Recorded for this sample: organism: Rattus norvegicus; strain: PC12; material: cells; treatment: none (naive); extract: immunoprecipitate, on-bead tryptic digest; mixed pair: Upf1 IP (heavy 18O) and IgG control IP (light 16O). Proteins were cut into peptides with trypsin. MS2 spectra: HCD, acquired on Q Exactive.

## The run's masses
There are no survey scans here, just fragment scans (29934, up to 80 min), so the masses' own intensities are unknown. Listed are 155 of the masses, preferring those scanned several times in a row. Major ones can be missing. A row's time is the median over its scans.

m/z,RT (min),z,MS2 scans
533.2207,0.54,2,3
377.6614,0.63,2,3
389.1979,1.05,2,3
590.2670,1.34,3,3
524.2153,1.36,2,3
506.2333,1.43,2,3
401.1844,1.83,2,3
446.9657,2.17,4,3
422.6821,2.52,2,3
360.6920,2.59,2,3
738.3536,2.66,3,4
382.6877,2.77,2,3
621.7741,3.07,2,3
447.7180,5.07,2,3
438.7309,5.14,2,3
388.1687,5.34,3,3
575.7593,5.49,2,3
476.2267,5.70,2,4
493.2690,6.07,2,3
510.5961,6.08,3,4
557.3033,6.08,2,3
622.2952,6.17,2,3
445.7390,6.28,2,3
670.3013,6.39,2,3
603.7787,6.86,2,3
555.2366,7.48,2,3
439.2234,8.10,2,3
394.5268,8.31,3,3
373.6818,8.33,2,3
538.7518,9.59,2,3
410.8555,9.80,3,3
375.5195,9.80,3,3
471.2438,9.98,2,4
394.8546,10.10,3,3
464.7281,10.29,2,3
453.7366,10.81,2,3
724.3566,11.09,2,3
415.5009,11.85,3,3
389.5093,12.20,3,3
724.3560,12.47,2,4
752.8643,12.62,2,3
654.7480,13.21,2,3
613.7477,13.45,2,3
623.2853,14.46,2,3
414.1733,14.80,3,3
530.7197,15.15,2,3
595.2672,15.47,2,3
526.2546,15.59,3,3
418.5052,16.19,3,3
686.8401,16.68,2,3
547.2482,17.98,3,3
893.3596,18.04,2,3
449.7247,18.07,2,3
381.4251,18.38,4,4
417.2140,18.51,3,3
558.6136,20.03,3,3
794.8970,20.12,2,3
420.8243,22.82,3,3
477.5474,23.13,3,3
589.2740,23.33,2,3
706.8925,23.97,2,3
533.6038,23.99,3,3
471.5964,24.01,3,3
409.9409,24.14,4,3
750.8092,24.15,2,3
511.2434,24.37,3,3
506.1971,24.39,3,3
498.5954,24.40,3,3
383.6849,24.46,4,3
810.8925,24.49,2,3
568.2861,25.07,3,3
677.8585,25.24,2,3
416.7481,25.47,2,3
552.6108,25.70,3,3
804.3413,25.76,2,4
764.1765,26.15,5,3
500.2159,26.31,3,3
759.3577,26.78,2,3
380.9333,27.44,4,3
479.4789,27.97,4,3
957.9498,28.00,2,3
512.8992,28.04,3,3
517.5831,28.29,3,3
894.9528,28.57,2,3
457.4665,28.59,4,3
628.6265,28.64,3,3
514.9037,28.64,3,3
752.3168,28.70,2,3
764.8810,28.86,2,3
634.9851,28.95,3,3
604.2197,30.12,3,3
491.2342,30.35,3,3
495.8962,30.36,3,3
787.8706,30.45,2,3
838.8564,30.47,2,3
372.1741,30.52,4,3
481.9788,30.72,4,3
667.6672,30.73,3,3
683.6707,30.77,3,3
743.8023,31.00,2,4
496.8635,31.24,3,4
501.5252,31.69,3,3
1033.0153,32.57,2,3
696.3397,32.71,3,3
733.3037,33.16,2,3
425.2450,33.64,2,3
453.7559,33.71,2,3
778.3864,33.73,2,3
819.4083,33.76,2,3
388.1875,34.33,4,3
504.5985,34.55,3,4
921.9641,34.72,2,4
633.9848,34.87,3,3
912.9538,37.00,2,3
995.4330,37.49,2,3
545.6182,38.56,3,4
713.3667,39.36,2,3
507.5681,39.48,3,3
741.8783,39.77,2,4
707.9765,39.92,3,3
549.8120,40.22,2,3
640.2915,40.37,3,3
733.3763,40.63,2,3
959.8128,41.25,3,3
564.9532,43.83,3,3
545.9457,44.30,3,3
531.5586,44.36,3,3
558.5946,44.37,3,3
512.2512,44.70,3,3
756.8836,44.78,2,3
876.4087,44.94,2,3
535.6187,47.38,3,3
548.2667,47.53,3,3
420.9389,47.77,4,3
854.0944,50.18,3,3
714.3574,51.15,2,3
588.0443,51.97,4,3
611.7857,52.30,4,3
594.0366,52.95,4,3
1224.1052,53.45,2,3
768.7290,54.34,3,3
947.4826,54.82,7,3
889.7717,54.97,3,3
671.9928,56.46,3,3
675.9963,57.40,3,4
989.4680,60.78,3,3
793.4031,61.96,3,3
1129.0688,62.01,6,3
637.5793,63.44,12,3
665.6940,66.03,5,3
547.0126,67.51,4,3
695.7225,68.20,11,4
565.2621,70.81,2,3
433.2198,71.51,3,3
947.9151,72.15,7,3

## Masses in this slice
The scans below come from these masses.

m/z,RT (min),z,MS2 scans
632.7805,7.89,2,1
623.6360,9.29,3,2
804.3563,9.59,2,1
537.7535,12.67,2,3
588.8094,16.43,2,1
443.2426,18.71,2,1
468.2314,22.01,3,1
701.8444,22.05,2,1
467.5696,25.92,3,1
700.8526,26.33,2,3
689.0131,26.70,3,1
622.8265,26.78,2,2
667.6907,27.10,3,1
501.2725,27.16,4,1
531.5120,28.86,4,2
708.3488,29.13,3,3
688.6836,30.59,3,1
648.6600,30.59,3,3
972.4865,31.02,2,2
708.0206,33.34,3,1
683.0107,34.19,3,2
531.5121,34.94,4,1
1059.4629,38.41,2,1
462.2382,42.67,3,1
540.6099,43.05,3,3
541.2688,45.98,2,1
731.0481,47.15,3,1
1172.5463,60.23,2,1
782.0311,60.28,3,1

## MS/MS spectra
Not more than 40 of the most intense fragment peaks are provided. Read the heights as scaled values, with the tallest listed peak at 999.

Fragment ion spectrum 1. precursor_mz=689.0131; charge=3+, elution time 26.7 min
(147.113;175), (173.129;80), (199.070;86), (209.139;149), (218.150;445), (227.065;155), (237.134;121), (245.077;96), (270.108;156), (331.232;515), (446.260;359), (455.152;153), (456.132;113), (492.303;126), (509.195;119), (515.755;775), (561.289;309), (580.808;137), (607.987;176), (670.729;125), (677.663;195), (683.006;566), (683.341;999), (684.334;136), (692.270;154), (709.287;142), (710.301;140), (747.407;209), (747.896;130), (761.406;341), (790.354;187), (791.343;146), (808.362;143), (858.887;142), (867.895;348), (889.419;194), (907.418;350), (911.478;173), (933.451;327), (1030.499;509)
Peptide call: EDGNGVHVVKPGDTVN[Deamidated]DIAK
Estimated confidence: 0.99
Peaks accounted for:
y1: 147.11
int(VH-CO): 209.14
y2: 218.15
b2-H2O: 227.07
int(VH): 237.13
b2: 245.08
int(PGD): 270.11
y3: 331.23
y4: 446.26
b5-H2O: 455.15
b5-NH3: 456.13
y10^2+: 515.76
y5: 561.29
prec-H2O^3+: 683.01
prec-NH3^3+: 683.34
b7-NH3: 692.27
b7: 709.29
y14^2+: 747.41
y7: 761.41
b8-H2O: 790.35
b8-NH3: 791.34
b8: 808.36
b17-H2O^2+: 858.89
b17^2+: 867.90
b9-H2O: 889.42
b9: 907.42
y9: 933.45
y10: 1030.50

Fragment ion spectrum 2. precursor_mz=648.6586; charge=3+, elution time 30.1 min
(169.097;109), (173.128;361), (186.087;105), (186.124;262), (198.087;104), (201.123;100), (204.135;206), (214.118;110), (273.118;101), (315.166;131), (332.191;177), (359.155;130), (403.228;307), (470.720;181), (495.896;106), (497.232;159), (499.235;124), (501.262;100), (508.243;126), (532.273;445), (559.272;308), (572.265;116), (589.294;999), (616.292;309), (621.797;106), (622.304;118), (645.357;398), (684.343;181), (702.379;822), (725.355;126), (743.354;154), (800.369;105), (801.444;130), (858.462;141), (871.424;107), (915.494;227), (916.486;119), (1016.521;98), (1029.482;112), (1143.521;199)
Peptide call: SLKDDPSQSNNLLGEAQK
Estimated confidence: 0.90
Peaks accounted for:
a2: 173.13
b2: 201.12
int(KDD): 359.16
b9-H2O^2+: 470.72
y5: 532.27
b5: 559.27
y6: 645.36
y13-H2O^2+: 684.34
b7: 743.35
b8: 871.42

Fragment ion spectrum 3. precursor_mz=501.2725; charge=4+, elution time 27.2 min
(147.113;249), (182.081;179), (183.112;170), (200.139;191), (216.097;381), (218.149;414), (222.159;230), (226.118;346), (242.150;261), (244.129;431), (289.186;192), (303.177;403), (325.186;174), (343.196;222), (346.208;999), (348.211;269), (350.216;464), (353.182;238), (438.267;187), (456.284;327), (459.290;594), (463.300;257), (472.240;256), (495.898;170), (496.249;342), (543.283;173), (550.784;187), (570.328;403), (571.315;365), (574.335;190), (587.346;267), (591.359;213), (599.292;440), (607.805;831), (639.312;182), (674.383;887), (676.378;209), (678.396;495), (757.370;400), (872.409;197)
Peptide call: VDKLDADKTNNLSQIGAAK at M+1
Estimated confidence: 0.99
Peaks accounted for:
y1: 147.11
y2-H2O: 200.14
int(TN): 216.10
y2: 218.15
int(QI): 242.15
int(DK): 244.13
y3: 289.19
b3-H2O: 325.19
b3: 343.20
y4: 346.21
b4-H2O: 438.27
b4: 456.28
y5: 459.29
b13^3+: 472.24
b10^2+: 550.78
y6-NH3: 570.33
b5: 571.32
y6: 587.35
b11-NH3^2+: 599.29
b11^2+: 607.81
y7: 674.38
b7: 757.37

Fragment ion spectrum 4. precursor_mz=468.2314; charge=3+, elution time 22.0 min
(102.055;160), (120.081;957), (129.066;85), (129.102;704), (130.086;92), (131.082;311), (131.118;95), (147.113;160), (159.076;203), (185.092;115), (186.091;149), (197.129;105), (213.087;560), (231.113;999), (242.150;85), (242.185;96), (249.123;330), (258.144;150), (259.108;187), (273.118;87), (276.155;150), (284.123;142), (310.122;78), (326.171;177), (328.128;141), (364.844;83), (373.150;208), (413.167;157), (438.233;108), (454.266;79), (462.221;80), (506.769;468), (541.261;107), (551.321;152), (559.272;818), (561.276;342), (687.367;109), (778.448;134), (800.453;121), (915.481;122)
Peptide call: EFNPDLKPGEEK
Estimated confidence: 0.99
Peaks accounted for:
a1: 102.06
imm F: 120.08
y1-H2O: 129.10
y1-NH3: 130.09
y1: 147.11
int(PD-CO): 185.09
int(PD): 213.09
int(LK): 242.19
a2: 249.12
y2-H2O: 258.14
b2-H2O: 259.11
y2: 276.16
int(PGE): 284.12
int(PDL): 326.17
b3-H2O: 373.15
int(PGEE): 413.17
int(PDLK): 454.27
y4: 462.22
y9^2+: 506.77
y5-H2O: 541.26
int(PDLKP): 551.32
y5: 559.27
y6: 687.37
y7: 800.45
y8: 915.48

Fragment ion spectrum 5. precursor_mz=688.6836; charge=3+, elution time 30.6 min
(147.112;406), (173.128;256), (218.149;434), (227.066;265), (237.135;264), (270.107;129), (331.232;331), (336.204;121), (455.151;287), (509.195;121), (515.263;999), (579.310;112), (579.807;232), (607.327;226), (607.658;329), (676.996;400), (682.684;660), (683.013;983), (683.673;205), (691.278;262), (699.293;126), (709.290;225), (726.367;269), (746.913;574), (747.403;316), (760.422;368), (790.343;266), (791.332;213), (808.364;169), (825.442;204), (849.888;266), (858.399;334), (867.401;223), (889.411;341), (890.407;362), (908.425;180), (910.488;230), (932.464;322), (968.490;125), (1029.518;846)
Against scan 1, the neutral mass is about 0.99 Da lighter. Shared peaks include that scan's b7, b8, y1, y2 and y3. Shifted by that mass, divided by the ion's charge: scan 1's b17^2+ to 867.40, y7 to 760.42, y9 to 932.46, y10 to 1029.52, y10^2+ to 515.26.
Peptide call: EDGNGVHVVKPGDTVNDIAK
Estimated confidence: 0.99
Peaks accounted for:
y1: 147.11
y2: 218.15
b2-H2O: 227.07
int(VH): 237.14
int(PGD): 270.11
y3: 331.23
int(VHV): 336.20
b5-H2O: 455.15
y10^2+: 515.26
y11^2+: 579.31
y18^3+: 607.33
y18^3+ iso1: 607.66
prec-H2O^3+: 682.68
prec-NH3^3+: 683.01
b7-H2O: 691.28
b7: 709.29
y14^2+: 746.91
y7: 760.42
b8-H2O: 790.34
b8-NH3: 791.33
b8: 808.36
b17-H2O^2+: 858.40
b17^2+: 867.40
b9-H2O: 889.41
b9-NH3: 890.41
y18^2+: 910.49
y9: 932.46
y10: 1029.52

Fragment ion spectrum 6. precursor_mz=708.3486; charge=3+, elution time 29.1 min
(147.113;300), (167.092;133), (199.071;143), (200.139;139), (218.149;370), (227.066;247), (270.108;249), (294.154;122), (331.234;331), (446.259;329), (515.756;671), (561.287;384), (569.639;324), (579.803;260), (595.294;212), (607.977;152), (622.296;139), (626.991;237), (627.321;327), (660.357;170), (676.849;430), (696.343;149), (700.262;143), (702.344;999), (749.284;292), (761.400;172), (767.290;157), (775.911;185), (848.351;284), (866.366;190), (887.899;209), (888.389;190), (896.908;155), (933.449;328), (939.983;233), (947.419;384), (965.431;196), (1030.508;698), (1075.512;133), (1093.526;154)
Peptide call: EDDNGVHVVKPGDTVN[Deamidated]DIAK
Estimated confidence: 0.98
Peaks accounted for:
y1: 147.11
y2-H2O: 200.14
y2: 218.15
b2-H2O: 227.07
int(PGD): 270.11
int(GVH): 294.15
y3: 331.23
y4: 446.26
y10^2+: 515.76
y5: 561.29
y11^2+: 579.80
y18^3+: 626.99
y18^3+ iso1: 627.32
y6: 660.36
prec-H2O^3+: 702.34
b7-H2O: 749.28
y7: 761.40
b7: 767.29
b8-H2O: 848.35
b8: 866.37
b17-H2O^2+: 887.90
b17-NH3^2+: 888.39
b17^2+: 896.91
y9: 933.45
y18^2+: 939.98
b9-H2O: 947.42
b9: 965.43
y10: 1030.51
b10-H2O: 1075.51
b10: 1093.53

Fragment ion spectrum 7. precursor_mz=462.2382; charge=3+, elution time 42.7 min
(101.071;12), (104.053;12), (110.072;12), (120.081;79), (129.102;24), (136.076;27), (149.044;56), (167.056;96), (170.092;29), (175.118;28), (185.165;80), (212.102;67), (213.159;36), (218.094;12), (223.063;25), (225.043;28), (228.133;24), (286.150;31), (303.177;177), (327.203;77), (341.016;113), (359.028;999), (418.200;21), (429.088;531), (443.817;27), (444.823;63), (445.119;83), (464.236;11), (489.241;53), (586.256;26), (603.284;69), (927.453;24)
Peptide call: VLNMPNLNADQR
Estimated confidence: 0.99
Peaks accounted for:
imm Q: 101.07
imm M: 104.05
y1: 175.12
a2: 185.17
b2: 213.16
y2-NH3: 286.15
y2: 303.18
b3: 327.20
y3: 418.20
y8^2+: 464.24
y4: 489.24
y5-NH3: 586.26
y5: 603.28
y8: 927.45

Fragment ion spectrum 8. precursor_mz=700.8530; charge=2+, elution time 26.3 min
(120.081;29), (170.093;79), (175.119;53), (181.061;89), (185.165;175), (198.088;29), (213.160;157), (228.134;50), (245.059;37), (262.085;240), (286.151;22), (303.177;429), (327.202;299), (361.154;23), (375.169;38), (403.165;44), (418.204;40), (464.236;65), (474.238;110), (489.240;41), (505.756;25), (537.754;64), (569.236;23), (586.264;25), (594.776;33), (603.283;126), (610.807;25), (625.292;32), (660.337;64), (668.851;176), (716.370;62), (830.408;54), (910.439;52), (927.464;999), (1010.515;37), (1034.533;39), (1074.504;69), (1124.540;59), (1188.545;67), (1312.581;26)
Compared with scan 7, the neutral mass is about 16.00 Da heavier. Shared peaks include that scan's b3, y1, y2, y3, y4, y5, y8 and y8^2+.
Peptide call: VLNM[Oxidation]PNLNADQR
Estimated confidence: 0.99
Peaks accounted for:
y1: 175.12
a2: 185.17
b2: 213.16
int(LN): 228.13
int(NM[Oxidation]): 262.09
y2-NH3: 286.15
y2: 303.18
b3: 327.20
int(LNM[Oxidation]): 375.17
y3: 418.20
y8^2+: 464.24
b4: 474.24
y4: 489.24
y9-CH4SO^2+: 505.76
y9^2+: 537.75
y5-NH3: 586.26
y10^2+: 594.78
y5: 603.28
int(PNLNAD): 625.29
prec-CH4SO^2+: 668.85
y6: 716.37
y7: 830.41
y8-NH3: 910.44
y8: 927.46
b10-CH4SO: 1034.53
y9: 1074.50
y10-CH4SO: 1124.54
y10: 1188.55

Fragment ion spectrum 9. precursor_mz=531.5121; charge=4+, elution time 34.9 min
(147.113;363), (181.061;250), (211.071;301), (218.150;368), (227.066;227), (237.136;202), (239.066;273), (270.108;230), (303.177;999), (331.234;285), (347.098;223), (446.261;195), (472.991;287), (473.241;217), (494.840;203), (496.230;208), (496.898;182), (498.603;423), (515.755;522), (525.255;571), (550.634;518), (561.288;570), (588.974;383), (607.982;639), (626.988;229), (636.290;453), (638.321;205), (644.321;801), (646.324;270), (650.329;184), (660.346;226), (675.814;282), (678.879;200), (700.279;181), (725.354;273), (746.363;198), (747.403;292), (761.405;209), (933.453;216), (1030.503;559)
The same neutral mass as scan 6, in a different charge state, but 6 min later. Shared peaks include that scan's y3, y4, y5, y7, y9, y10, y10^2+ and y18^3+.
Peptide call: EDDNGVHVVKPGDTVN[Deamidated]DIAK
Estimated confidence: 0.99
Peaks accounted for:
y1: 147.11
y2: 218.15
b2-H2O: 227.07
int(VH): 237.14
int(PGD): 270.11
y3: 331.23
y4: 446.26
y14^3+: 498.60
y10^2+: 515.76
y16^3+: 550.63
y5: 561.29
y18^3+: 626.99
y14^2+: 747.40
y7: 761.41
y9: 933.45
y10: 1030.50

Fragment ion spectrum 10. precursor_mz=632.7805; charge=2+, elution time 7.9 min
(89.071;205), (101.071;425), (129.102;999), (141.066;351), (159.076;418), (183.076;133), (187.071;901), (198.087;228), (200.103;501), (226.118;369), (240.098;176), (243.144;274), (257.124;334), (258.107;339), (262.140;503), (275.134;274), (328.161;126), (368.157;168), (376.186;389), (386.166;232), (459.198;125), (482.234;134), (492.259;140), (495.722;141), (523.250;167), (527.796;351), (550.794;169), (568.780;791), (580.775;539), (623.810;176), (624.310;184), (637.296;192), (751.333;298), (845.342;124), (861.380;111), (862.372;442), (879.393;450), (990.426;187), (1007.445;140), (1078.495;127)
Peptide call: ADAQQNNFNKD
Estimated confidence: 0.99
Peaks accounted for:
imm Q: 101.07
a2: 159.08
b2: 187.07
int(AQ): 200.10
b3-H2O: 240.10
int(NK): 243.14
int(QQ): 257.12
b3: 258.11
y2: 262.14
int(AQQ): 328.16
b4-H2O: 368.16
y3: 376.19
b4: 386.17
y8-NH3^2+: 495.72
y4: 523.25
y5: 637.30
y6: 751.33
y7-H2O: 861.38
y7-NH3: 862.37
y7: 879.39
y8-NH3: 990.43
y8: 1007.45
y9: 1078.50

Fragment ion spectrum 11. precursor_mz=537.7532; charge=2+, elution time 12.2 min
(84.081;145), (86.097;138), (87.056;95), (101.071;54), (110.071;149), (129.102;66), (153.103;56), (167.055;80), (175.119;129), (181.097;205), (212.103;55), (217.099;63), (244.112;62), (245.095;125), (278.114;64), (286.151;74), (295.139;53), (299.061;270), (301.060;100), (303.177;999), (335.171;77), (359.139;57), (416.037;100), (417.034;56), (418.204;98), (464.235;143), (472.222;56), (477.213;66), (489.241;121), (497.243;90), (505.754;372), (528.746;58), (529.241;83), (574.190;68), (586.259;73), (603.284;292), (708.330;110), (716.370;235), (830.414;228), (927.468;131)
Against scan 8, this peptide measures about 326.20 Da lighter. Recurring here: scan 8's y2, y3, y4, y5, y6, y7, y8 and y8^2+.
Peptide call: M[Oxidation]PNLNADQR
Estimated confidence: 0.99
Peaks accounted for:
imm L/I: 86.10
imm N: 87.06
imm Q: 101.07
y1: 175.12
b2-CH4SO: 181.10
int(PN): 212.10
a2: 217.10
b2: 245.10
y2-NH3: 286.15
b3-CH4SO: 295.14
y2: 303.18
b3: 359.14
y3: 418.20
y8^2+: 464.24
b4: 472.22
y4: 489.24
prec-CH4SO^2+: 505.75
prec-H2O^2+: 528.75
prec-NH3^2+: 529.24
b5: 586.26
y5: 603.28
b7-CH4SO: 708.33
y6: 716.37
y7: 830.41
y8: 927.47

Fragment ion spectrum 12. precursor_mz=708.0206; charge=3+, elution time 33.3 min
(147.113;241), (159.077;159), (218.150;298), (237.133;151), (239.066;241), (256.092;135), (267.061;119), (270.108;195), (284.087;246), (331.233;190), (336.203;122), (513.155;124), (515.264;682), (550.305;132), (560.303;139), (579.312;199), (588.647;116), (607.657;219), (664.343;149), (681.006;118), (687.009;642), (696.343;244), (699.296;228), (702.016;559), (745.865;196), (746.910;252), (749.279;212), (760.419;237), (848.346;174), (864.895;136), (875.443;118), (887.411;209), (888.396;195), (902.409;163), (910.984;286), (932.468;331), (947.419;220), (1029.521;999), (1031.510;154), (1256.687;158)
Against scan 9, the neutral mass is about 0.98 Da lighter. The peaks in common include that scan's y1, y2 and y3. Moved by the same mass, divided by the ion's charge: scan 9's y5 to 560.30, y7 to 760.42, y9 to 932.47, y10 to 1029.52, y10^2+ to 515.26.
Peptide call: EDDNGVHVVKPGDTVNDIAK
Estimated confidence: 0.99
Peaks accounted for:
y1: 147.11
y2: 218.15
int(VH): 237.13
int(PGD): 270.11
y3: 331.23
int(VHV): 336.20
b5-H2O: 513.16
y10^2+: 515.26
y5: 560.30
y11^2+: 579.31
prec-H2O^3+: 702.02
y14^2+: 746.91
b7-H2O: 749.28
y7: 760.42
b8-H2O: 848.35
y8: 875.44
b17-H2O^2+: 887.41
y9: 932.47
b9-H2O: 947.42
y10: 1029.52
y12: 1256.69

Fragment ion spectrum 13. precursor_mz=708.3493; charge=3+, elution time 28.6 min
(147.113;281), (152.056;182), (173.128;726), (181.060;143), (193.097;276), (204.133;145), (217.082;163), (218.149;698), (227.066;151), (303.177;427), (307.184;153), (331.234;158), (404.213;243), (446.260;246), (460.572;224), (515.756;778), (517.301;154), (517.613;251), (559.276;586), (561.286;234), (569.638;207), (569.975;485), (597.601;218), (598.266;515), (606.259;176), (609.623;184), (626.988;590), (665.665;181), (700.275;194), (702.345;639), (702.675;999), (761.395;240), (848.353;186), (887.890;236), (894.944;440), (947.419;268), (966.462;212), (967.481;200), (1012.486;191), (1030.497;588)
The same precursor as scan 6. The peaks in common include scan 6's y2, y3, y4, y5, y7, y10, y10^2+ and y18^3+.
Peptide call: EDDNGVHVVKPGDTVN[Deamidated]DIAK
Estimated confidence: 0.90
Peaks accounted for:
y1: 147.11
a2: 217.08
y2: 218.15
b2-H2O: 227.07
y3: 331.23
y4: 446.26
y10^2+: 515.76
y5: 561.29
y18^3+: 626.99
prec-H2O^3+: 702.35
prec-NH3^3+: 702.68
y7: 761.40
b8-H2O: 848.35
b17-H2O^2+: 887.89
b9-H2O: 947.42
y10-H2O: 1012.49
y10: 1030.50

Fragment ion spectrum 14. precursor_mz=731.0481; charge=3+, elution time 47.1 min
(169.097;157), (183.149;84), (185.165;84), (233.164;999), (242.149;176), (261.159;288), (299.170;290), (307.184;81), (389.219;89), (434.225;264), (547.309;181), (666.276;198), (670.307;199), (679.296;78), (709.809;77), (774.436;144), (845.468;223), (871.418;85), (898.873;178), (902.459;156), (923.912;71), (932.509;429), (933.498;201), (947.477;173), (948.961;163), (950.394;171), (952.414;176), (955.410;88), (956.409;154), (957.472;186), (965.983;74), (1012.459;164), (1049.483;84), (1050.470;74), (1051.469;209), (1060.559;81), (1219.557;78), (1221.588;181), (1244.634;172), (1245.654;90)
Peptide call: FIQSLKDDPSQSANLLSEAK
Estimated confidence: 0.90
Peaks accounted for:
a2: 233.16
int(IQ): 242.15
b2: 261.16
int(ANL): 299.17
b3: 389.22
y4: 434.23
y5: 547.31
y7: 774.44
y8: 845.47
y9: 932.51
b8: 947.48
y18-NH3^2+: 957.47
y18^2+: 965.98
y10: 1060.56
y12: 1244.63

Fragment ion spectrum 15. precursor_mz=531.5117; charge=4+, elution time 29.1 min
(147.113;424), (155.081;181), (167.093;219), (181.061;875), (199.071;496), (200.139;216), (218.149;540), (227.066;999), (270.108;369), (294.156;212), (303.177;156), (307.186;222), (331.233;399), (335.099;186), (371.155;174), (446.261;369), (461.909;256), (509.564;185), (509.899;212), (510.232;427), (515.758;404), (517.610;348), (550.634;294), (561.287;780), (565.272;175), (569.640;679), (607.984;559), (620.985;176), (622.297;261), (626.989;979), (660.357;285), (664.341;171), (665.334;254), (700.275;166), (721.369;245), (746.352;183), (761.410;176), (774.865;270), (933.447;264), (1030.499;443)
Same precursor as scan 9, but 6 min earlier. Recurring here: scan 9's y4, y5, y7, y9, y10, y10^2+, y16^3+ and y18^3+.
Peptide call: EDDNGVHVVKPGDTVN[Deamidated]DIAK
Estimated confidence: 0.99
Peaks accounted for:
y1: 147.11
int(PG): 155.08
y2-H2O: 200.14
y2: 218.15
b2-H2O: 227.07
int(PGD): 270.11
int(GVH): 294.16
y3: 331.23
int(PGDT): 371.16
y4: 446.26
y10^2+: 515.76
y16^3+: 550.63
y5: 561.29
y18^3+: 626.99
y6: 660.36
y19^3+: 665.33
y7: 761.41
y9: 933.45
y10: 1030.50

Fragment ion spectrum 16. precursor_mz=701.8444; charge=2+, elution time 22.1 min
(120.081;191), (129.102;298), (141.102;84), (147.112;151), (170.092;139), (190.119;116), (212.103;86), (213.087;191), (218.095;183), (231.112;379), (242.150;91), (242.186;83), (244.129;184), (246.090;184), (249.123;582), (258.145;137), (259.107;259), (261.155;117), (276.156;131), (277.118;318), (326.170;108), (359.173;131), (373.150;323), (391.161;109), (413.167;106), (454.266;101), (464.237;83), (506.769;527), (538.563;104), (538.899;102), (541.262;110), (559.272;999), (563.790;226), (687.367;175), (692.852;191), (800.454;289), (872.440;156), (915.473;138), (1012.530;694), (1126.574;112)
Same neutral mass as scan 4, at another charge and at about the same time. Shared peaks include scan 4's y1, y2, y5, y6, y7, y8 and y9^2+.
Peptide call: EFNPDLKPGEEK
Estimated confidence: 0.99
Peaks accounted for:
imm F: 120.08
y1-H2O: 129.10
y1: 147.11
int(NP): 212.10
int(PD): 213.09
int(LK): 242.19
a2: 249.12
y2-H2O: 258.15
b2-H2O: 259.11
y2: 276.16
b2: 277.12
int(PDL): 326.17
int(FNP): 359.17
b3-H2O: 373.15
b3: 391.16
int(PGEE): 413.17
int(PDLK): 454.27
y9^2+: 506.77
y5-H2O: 541.26
y5: 559.27
y10^2+: 563.79
y6: 687.37
y7: 800.45
y8: 915.47
y9: 1012.53
y10: 1126.57

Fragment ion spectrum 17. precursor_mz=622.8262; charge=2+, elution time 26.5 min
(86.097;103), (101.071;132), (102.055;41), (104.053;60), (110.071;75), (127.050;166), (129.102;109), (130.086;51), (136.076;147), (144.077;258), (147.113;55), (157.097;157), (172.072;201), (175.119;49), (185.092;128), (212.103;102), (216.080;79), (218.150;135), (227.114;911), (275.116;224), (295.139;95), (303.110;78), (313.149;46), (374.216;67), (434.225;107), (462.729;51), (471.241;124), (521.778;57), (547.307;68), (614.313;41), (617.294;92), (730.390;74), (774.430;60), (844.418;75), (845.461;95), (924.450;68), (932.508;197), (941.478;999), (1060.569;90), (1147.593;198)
Compared with scan 14, this peptide measures about 946.48 Da lighter. Recurring here: that scan's y4, y5, y7, y8, y9 and y10.
Peptide call: PSQSANLLSEAK
Estimated confidence: 0.99
Peaks accounted for:
imm L/I: 86.10
imm Q: 101.07
imm E: 102.06
y1-H2O: 129.10
y1-NH3: 130.09
y1: 147.11
a2: 157.10
b2: 185.09
y2: 218.15
b3-H2O: 295.14
b3: 313.15
y4: 434.23
y10-H2O^2+: 521.78
y5: 547.31
prec-NH3^2+: 614.31
y7: 774.43
y8: 845.46
y9: 932.51
y10: 1060.57
y11: 1147.59

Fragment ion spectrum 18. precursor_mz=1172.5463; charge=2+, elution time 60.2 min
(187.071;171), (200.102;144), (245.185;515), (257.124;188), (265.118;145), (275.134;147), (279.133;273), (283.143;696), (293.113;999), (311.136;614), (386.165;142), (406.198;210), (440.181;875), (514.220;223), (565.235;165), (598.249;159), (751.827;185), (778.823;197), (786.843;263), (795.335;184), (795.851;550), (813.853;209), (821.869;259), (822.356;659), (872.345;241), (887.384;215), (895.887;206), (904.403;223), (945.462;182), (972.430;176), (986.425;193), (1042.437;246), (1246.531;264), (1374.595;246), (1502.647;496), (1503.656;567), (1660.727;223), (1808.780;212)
Peptide call: ADAQQNNFNKDQQSAFYEIL
Estimated confidence: 0.99
Peaks accounted for:
b2: 187.07
y2: 245.19
b4: 386.17
int(YEI): 406.20
int(FYE): 440.18
b5: 514.22
b13^2+: 751.83
b14-NH3^2+: 786.84
b14^2+: 795.34
b15-H2O^2+: 821.87
b15-NH3^2+: 822.36
b8-NH3: 872.35
b16-NH3^2+: 895.89
b16^2+: 904.40
b11: 1246.53
b12: 1374.60
b13: 1502.65
b13 iso1: 1503.66
b15: 1660.73

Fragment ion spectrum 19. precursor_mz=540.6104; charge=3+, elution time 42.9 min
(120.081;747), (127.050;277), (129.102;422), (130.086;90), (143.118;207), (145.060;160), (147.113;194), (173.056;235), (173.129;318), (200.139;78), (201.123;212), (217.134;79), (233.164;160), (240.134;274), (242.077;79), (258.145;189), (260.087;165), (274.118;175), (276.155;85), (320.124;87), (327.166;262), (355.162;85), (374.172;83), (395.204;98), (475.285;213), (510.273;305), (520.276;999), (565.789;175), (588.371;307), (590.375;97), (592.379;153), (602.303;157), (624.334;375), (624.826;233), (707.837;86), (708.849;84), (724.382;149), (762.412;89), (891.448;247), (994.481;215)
Peptide call: GDSIVEKEEIPFEK
Estimated confidence: 0.99
Peaks accounted for:
imm F: 120.08
y1-H2O: 129.10
y1-NH3: 130.09
a2: 145.06
y1: 147.11
b2: 173.06
int(SI-CO): 173.13
int(SI): 201.12
b3-H2O: 242.08
y2-H2O: 258.15
b3: 260.09
y2: 276.16
b4-H2O: 355.16
int(PFE): 374.17
y8^2+: 510.27
y4: 520.28
y9-H2O^2+: 565.79
y10^2+: 624.33
y12^2+: 724.38
y7: 891.45

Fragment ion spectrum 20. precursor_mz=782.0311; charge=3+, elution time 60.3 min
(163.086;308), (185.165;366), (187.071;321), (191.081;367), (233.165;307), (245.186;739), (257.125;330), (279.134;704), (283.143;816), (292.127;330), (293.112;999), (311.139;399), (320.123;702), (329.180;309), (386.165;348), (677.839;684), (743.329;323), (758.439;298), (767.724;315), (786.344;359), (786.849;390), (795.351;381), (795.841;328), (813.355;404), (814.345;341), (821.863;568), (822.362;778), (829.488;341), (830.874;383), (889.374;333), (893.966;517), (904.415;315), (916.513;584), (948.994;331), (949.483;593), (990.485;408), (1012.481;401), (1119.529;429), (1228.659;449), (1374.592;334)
Same neutral mass as scan 18, in a different charge state and at about the same time. The peaks in common include that scan's b2, b4, b12, b14^2+, b16^2+ and y2.
Peptide call: ADAQQNNFNKDQQSAFYEIL
Estimated confidence: 0.90
Peaks accounted for:
b2: 187.07
y2: 245.19
b4: 386.17
b13-NH3^2+: 743.33
b14-H2O^2+: 786.34
b14-NH3^2+: 786.85
b14^2+: 795.35
b15-H2O^2+: 821.86
b15-NH3^2+: 822.36
b15^2+: 830.87
b8: 889.37
b16^2+: 904.42
b12: 1374.59

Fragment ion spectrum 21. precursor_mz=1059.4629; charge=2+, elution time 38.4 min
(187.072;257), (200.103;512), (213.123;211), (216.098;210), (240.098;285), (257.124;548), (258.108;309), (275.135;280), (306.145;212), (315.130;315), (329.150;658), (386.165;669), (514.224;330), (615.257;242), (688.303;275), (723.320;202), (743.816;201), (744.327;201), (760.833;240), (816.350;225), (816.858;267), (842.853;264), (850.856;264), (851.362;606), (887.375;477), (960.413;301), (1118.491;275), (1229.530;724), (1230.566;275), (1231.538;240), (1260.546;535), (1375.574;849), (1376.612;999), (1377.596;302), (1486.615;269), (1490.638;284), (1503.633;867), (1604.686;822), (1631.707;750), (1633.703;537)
Compared with scan 18, the neutral mass is about 226.17 Da lighter. Recurring here: that scan's b2, b4 and b5.
Peptide call: ADAQQNNFNKDQQSAFYE
Estimated confidence: 0.90
Peaks accounted for:
b2: 187.07
b3-H2O: 240.10
b3: 258.11
int(SAF): 306.15
int(DAQ): 315.13
b4: 386.17
b5: 514.22
b11-NH3^2+: 615.26
y6: 744.33
y10: 1229.53
y11: 1376.61
y12: 1490.64
y13: 1604.69

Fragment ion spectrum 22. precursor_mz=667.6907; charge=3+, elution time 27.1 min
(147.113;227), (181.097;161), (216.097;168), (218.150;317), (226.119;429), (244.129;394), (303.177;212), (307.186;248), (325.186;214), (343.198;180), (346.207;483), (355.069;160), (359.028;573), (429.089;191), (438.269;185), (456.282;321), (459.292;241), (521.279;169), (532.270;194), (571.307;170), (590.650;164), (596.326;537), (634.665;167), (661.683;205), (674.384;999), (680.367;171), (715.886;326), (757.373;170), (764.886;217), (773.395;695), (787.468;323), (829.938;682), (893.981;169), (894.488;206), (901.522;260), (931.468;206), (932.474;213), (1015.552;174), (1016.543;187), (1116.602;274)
Peptide call: VDKLDADKTNNLSQIGAAK
Estimated confidence: 0.99
Peaks accounted for:
y1: 147.11
int(TN): 216.10
y2: 218.15
int(DK): 244.13
b3-H2O: 325.19
b3: 343.20
y4: 346.21
b4-H2O: 438.27
b4: 456.28
y5: 459.29
b5: 571.31
y17^3+: 596.33
y18^3+: 634.67
prec-H2O^3+: 661.68
y7: 674.38
y13^2+: 680.37
y14^2+: 715.89
b7: 757.37
y15-NH3^2+: 764.89
y15^2+: 773.40
y8: 787.47
y16^2+: 829.94
y17^2+: 893.98
y17^2+ iso1: 894.49
y10: 1015.55
y11: 1116.60

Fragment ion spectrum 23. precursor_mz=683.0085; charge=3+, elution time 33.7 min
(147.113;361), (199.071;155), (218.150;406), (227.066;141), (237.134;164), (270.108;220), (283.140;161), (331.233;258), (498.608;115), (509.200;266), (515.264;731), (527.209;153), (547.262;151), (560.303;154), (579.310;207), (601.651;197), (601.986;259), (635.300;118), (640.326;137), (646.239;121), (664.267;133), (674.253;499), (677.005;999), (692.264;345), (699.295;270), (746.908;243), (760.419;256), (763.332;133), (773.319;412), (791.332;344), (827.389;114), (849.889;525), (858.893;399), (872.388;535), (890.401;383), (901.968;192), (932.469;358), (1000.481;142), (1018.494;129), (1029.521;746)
Against scan 5, this peptide measures about 17.03 Da lighter. Recurring here: scan 5's y2, y3, y7, y9, y10, y10^2+, y11^2+ and y14^2+. Shifted by that mass, divided by the ion's charge: scan 5's b7 to 692.26, b8 to 791.33, b17^2+ to 858.89, y18^2+ to 901.97, y18^3+ to 601.65.
Peptide call: EDGN[Ammonia-loss]GVHVVKPGDTVNDIAK
Estimated confidence: 0.70
Peaks accounted for:
y1: 147.11
y2: 218.15
b2-H2O: 227.07
int(VH): 237.13
int(PGD): 270.11
y3: 331.23
y10^2+: 515.26
y5: 560.30
y11^2+: 579.31
y18^3+: 601.65
y18^3+ iso1: 601.99
b13-H2O^2+: 635.30
a7: 664.27
b7-H2O: 674.25
prec-H2O^3+: 677.01
b7: 692.26
y14^2+: 746.91
y7: 760.42
a8: 763.33
b8-H2O: 773.32
b8: 791.33
b17-H2O^2+: 849.89
b17^2+: 858.89
b9-H2O: 872.39
b9: 890.40
y18^2+: 901.97
y9: 932.47
b10-H2O: 1000.48
b10: 1018.49
y10: 1029.52

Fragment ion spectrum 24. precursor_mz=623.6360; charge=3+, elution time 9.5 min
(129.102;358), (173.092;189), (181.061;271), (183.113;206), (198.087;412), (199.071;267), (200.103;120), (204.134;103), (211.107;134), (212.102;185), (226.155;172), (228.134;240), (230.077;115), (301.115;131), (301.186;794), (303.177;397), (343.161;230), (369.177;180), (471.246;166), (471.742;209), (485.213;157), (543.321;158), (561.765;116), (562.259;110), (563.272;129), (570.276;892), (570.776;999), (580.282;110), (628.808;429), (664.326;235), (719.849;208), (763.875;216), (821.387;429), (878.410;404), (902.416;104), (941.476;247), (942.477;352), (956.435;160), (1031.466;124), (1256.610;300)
Peptide call: LNN[Deamidated]AQAPKEEDN[Deamidated]NKPGK
Estimated confidence: 0.90
Alternative assignments: LNN[Deamidated]AQAPKEEDNN[Deamidated]KPGK, 0.05
The site of the modification is ambiguous.
Peaks accounted for (top candidate):
y1-H2O: 129.10
y2: 204.13
b2-NH3: 211.11
b2: 228.13
int(NN[Deamidated]A): 301.12
y3: 301.19
b3: 343.16
y5: 543.32
y10^2+: 580.28
y11^2+: 628.81
y12^2+: 664.33
y13-NH3^2+: 719.85
y14^2+: 763.88
y15^2+: 821.39
y16^2+: 878.41
y8: 902.42
y9: 1031.47
y11: 1256.61

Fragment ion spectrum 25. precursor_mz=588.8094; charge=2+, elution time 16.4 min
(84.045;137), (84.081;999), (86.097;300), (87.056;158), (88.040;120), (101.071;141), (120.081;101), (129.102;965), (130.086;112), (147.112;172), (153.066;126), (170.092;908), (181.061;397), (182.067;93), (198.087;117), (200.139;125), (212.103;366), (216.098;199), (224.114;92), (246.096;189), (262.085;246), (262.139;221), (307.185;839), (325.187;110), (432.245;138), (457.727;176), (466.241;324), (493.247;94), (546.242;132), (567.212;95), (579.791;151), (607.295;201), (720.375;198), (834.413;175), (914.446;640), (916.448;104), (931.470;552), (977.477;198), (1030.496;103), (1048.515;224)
Peptide call: KATTDDLGIDK
Estimated confidence: 0.90
Peaks accounted for:
imm K-NH3: 84.08
imm L/I: 86.10
imm D: 88.04
y1-H2O: 129.10
y1-NH3: 130.09
y1: 147.11
b2: 200.14
y2: 262.14
y4: 432.25
y9: 977.48
b10: 1030.50
y10: 1048.52

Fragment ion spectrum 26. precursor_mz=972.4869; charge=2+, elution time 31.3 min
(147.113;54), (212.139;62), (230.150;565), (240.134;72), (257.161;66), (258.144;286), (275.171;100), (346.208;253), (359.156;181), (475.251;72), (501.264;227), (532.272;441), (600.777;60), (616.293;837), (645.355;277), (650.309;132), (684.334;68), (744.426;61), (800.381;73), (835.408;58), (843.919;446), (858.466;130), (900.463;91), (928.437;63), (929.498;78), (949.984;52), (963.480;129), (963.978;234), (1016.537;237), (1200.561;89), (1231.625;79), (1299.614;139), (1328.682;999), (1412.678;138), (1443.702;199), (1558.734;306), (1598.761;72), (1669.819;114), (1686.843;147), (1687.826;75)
Peptide call: SLKDDPSQSNNLLGEAQK
Estimated confidence: 0.90
Peaks accounted for:
y1: 147.11
y2-H2O: 257.16
y2-NH3: 258.14
y2: 275.17
y3: 346.21
int(KDD): 359.16
y4: 475.25
y5: 532.27
y6: 645.36
b12^2+: 650.31
b16^2+: 835.41
prec-H2O^2+: 963.48
prec-NH3^2+: 963.98
b12: 1299.61
b15: 1598.76

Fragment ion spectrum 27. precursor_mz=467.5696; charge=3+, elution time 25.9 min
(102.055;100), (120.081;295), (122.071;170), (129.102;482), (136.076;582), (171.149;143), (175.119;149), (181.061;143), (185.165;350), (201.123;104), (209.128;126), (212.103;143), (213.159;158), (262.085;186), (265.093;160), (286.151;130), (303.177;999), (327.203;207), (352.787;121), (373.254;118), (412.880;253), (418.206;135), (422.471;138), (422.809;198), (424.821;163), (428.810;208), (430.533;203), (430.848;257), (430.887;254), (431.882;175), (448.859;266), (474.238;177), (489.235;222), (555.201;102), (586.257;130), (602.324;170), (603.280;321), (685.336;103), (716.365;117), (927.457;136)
Same neutral mass as scan 8, in a different charge state and at about the same time. Shared peaks include scan 8's b4, y1, y2, y3, y4, y5, y6 and y8.
Peptide call: VLNM[Oxidation]PNLNADQR
Estimated confidence: 0.99
Peaks accounted for:
y1: 175.12
a2: 185.17
b2: 213.16
y2-NH3: 286.15
y2: 303.18
b3: 327.20
y3: 418.21
b4: 474.24
y4: 489.24
y5-NH3: 586.26
y5: 603.28
b6: 685.34
y6: 716.37
y8: 927.46

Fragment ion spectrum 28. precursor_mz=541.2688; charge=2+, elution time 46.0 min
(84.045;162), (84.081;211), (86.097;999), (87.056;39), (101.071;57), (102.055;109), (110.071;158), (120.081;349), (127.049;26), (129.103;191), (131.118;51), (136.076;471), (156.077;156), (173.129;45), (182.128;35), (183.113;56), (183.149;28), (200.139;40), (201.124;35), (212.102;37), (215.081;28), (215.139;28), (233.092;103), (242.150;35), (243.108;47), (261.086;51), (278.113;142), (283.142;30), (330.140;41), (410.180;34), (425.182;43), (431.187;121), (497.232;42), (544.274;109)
Peptide call: YNFLITSSH
Estimated confidence: 0.99
Peaks accounted for:
imm L/I: 86.10
imm N: 87.06
imm H: 110.07
imm F: 120.08
imm Y: 136.08
y1: 156.08
int(IT): 215.14
y2: 243.11
b2-NH3: 261.09
b2: 278.11
y3: 330.14
b3: 425.18
y4: 431.19
y5: 544.27

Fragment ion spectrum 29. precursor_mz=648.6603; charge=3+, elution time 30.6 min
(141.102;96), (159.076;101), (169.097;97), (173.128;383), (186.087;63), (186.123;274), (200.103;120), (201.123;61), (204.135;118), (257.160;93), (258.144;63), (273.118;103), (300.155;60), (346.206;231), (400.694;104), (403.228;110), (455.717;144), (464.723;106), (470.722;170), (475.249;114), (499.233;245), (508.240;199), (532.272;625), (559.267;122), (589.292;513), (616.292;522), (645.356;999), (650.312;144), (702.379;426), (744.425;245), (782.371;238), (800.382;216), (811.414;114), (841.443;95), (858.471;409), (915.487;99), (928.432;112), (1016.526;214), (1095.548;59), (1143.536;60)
The same neutral mass as scan 26, at another charge. The peaks in common include scan 26's b12^2+, y3, y4, y5 and y6.
Peptide call: SLKDDPSQSNNLLGEAQK
Estimated confidence: 0.90
Peaks accounted for:
a2: 173.13
b2: 201.12
y2-H2O: 257.16
y2-NH3: 258.14
int(LGE): 300.16
y3: 346.21
b9-H2O^2+: 470.72
y4: 475.25
y5: 532.27
b5: 559.27
y6: 645.36
b12^2+: 650.31

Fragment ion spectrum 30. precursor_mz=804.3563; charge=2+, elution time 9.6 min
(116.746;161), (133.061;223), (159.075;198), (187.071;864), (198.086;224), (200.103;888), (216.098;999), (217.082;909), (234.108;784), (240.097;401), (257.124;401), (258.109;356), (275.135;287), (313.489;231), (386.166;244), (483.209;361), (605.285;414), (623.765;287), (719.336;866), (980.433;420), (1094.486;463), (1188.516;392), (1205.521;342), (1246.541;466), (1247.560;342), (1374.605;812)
Relative to scan 10, the neutral mass is about 343.15 Da heavier. The peaks in common include scan 10's b2, b3 and b4. Moved by the same mass: scan 10's y2 to 605.29 (y5 here), y3 to 719.34 (y6 here), y5 to 980.43 (y8 here), y6 to 1094.49 (y9 here).
Peptide call: ADAQQNNFNKDQQS
Estimated confidence: 0.99
Peaks accounted for:
a2: 159.08
b2: 187.07
int(AQ): 200.10
y2-H2O: 216.10
y2-NH3: 217.08
y2: 234.11
b3-H2O: 240.10
int(QQ): 257.12
b3: 258.11
b4: 386.17
y5: 605.29
y6: 719.34
y8: 980.43
y9: 1094.49
y10-NH3: 1205.52
b11: 1246.54
b12: 1374.61

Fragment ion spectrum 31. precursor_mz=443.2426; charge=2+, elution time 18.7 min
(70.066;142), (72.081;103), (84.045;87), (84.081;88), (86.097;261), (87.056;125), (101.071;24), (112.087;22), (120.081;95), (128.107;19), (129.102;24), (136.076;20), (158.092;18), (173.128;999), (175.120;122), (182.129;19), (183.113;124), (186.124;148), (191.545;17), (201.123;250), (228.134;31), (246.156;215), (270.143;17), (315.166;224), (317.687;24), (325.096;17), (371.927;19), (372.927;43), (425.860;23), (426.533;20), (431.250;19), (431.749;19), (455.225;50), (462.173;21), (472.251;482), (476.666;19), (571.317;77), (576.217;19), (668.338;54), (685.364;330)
Peptide call: SINVPEAR
Estimated confidence: 0.99
Peaks accounted for:
imm P: 70.07
imm V: 72.08
imm E-H2O: 84.05
imm L/I: 86.10
imm N: 87.06
imm R-NH3: 112.09
y1-NH3: 158.09
a2: 173.13
y1: 175.12
b2-H2O: 183.11
b2: 201.12
int(IN): 228.13
y2: 246.16
b3: 315.17
y4-NH3: 455.23
y4: 472.25
y5: 571.32
y6-NH3: 668.34
y6: 685.36

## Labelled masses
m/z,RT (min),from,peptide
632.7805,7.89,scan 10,ADAQQNNFNKD
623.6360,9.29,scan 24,LNN[Deamidated]AQAPKEEDN[Deamidated]NKPGK (site uncertain)
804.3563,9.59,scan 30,ADAQQNNFNKDQQS
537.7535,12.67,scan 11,M[Oxidation]PNLNADQR
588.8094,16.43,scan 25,KATTDDLGIDK
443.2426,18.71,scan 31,SINVPEAR
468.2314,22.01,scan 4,EFNPDLKPGEEK
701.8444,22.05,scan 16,EFNPDLKPGEEK
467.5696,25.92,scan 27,VLNM[Oxidation]PNLNADQR
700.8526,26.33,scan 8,VLNM[Oxidation]PNLNADQR
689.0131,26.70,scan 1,EDGNGVHVVKPGDTVN[Deamidated]DIAK
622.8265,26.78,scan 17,PSQSANLLSEAK
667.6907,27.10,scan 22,VDKLDADKTNNLSQIGAAK
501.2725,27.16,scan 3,VDKLDADKTNNLSQIGAAK at M+1
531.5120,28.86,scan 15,EDDNGVHVVKPGDTVN[Deamidated]DIAK
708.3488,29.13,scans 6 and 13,EDDNGVHVVKPGDTVN[Deamidated]DIAK
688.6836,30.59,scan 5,EDGNGVHVVKPGDTVNDIAK
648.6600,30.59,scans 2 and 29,SLKDDPSQSNNLLGEAQK
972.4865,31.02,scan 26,SLKDDPSQSNNLLGEAQK
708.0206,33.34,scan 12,EDDNGVHVVKPGDTVNDIAK
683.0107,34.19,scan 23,EDGN[Ammonia-loss]GVHVVKPGDTVNDIAK (uncertain)
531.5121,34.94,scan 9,EDDNGVHVVKPGDTVN[Deamidated]DIAK
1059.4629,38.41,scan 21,ADAQQNNFNKDQQSAFYE
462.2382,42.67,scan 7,VLNMPNLNADQR
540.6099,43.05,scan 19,GDSIVEKEEIPFEK
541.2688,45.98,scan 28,YNFLITSSH
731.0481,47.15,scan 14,FIQSLKDDPSQSANLLSEAK
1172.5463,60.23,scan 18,ADAQQNNFNKDQQSAFYEIL
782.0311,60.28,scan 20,ADAQQNNFNKDQQSAFYEIL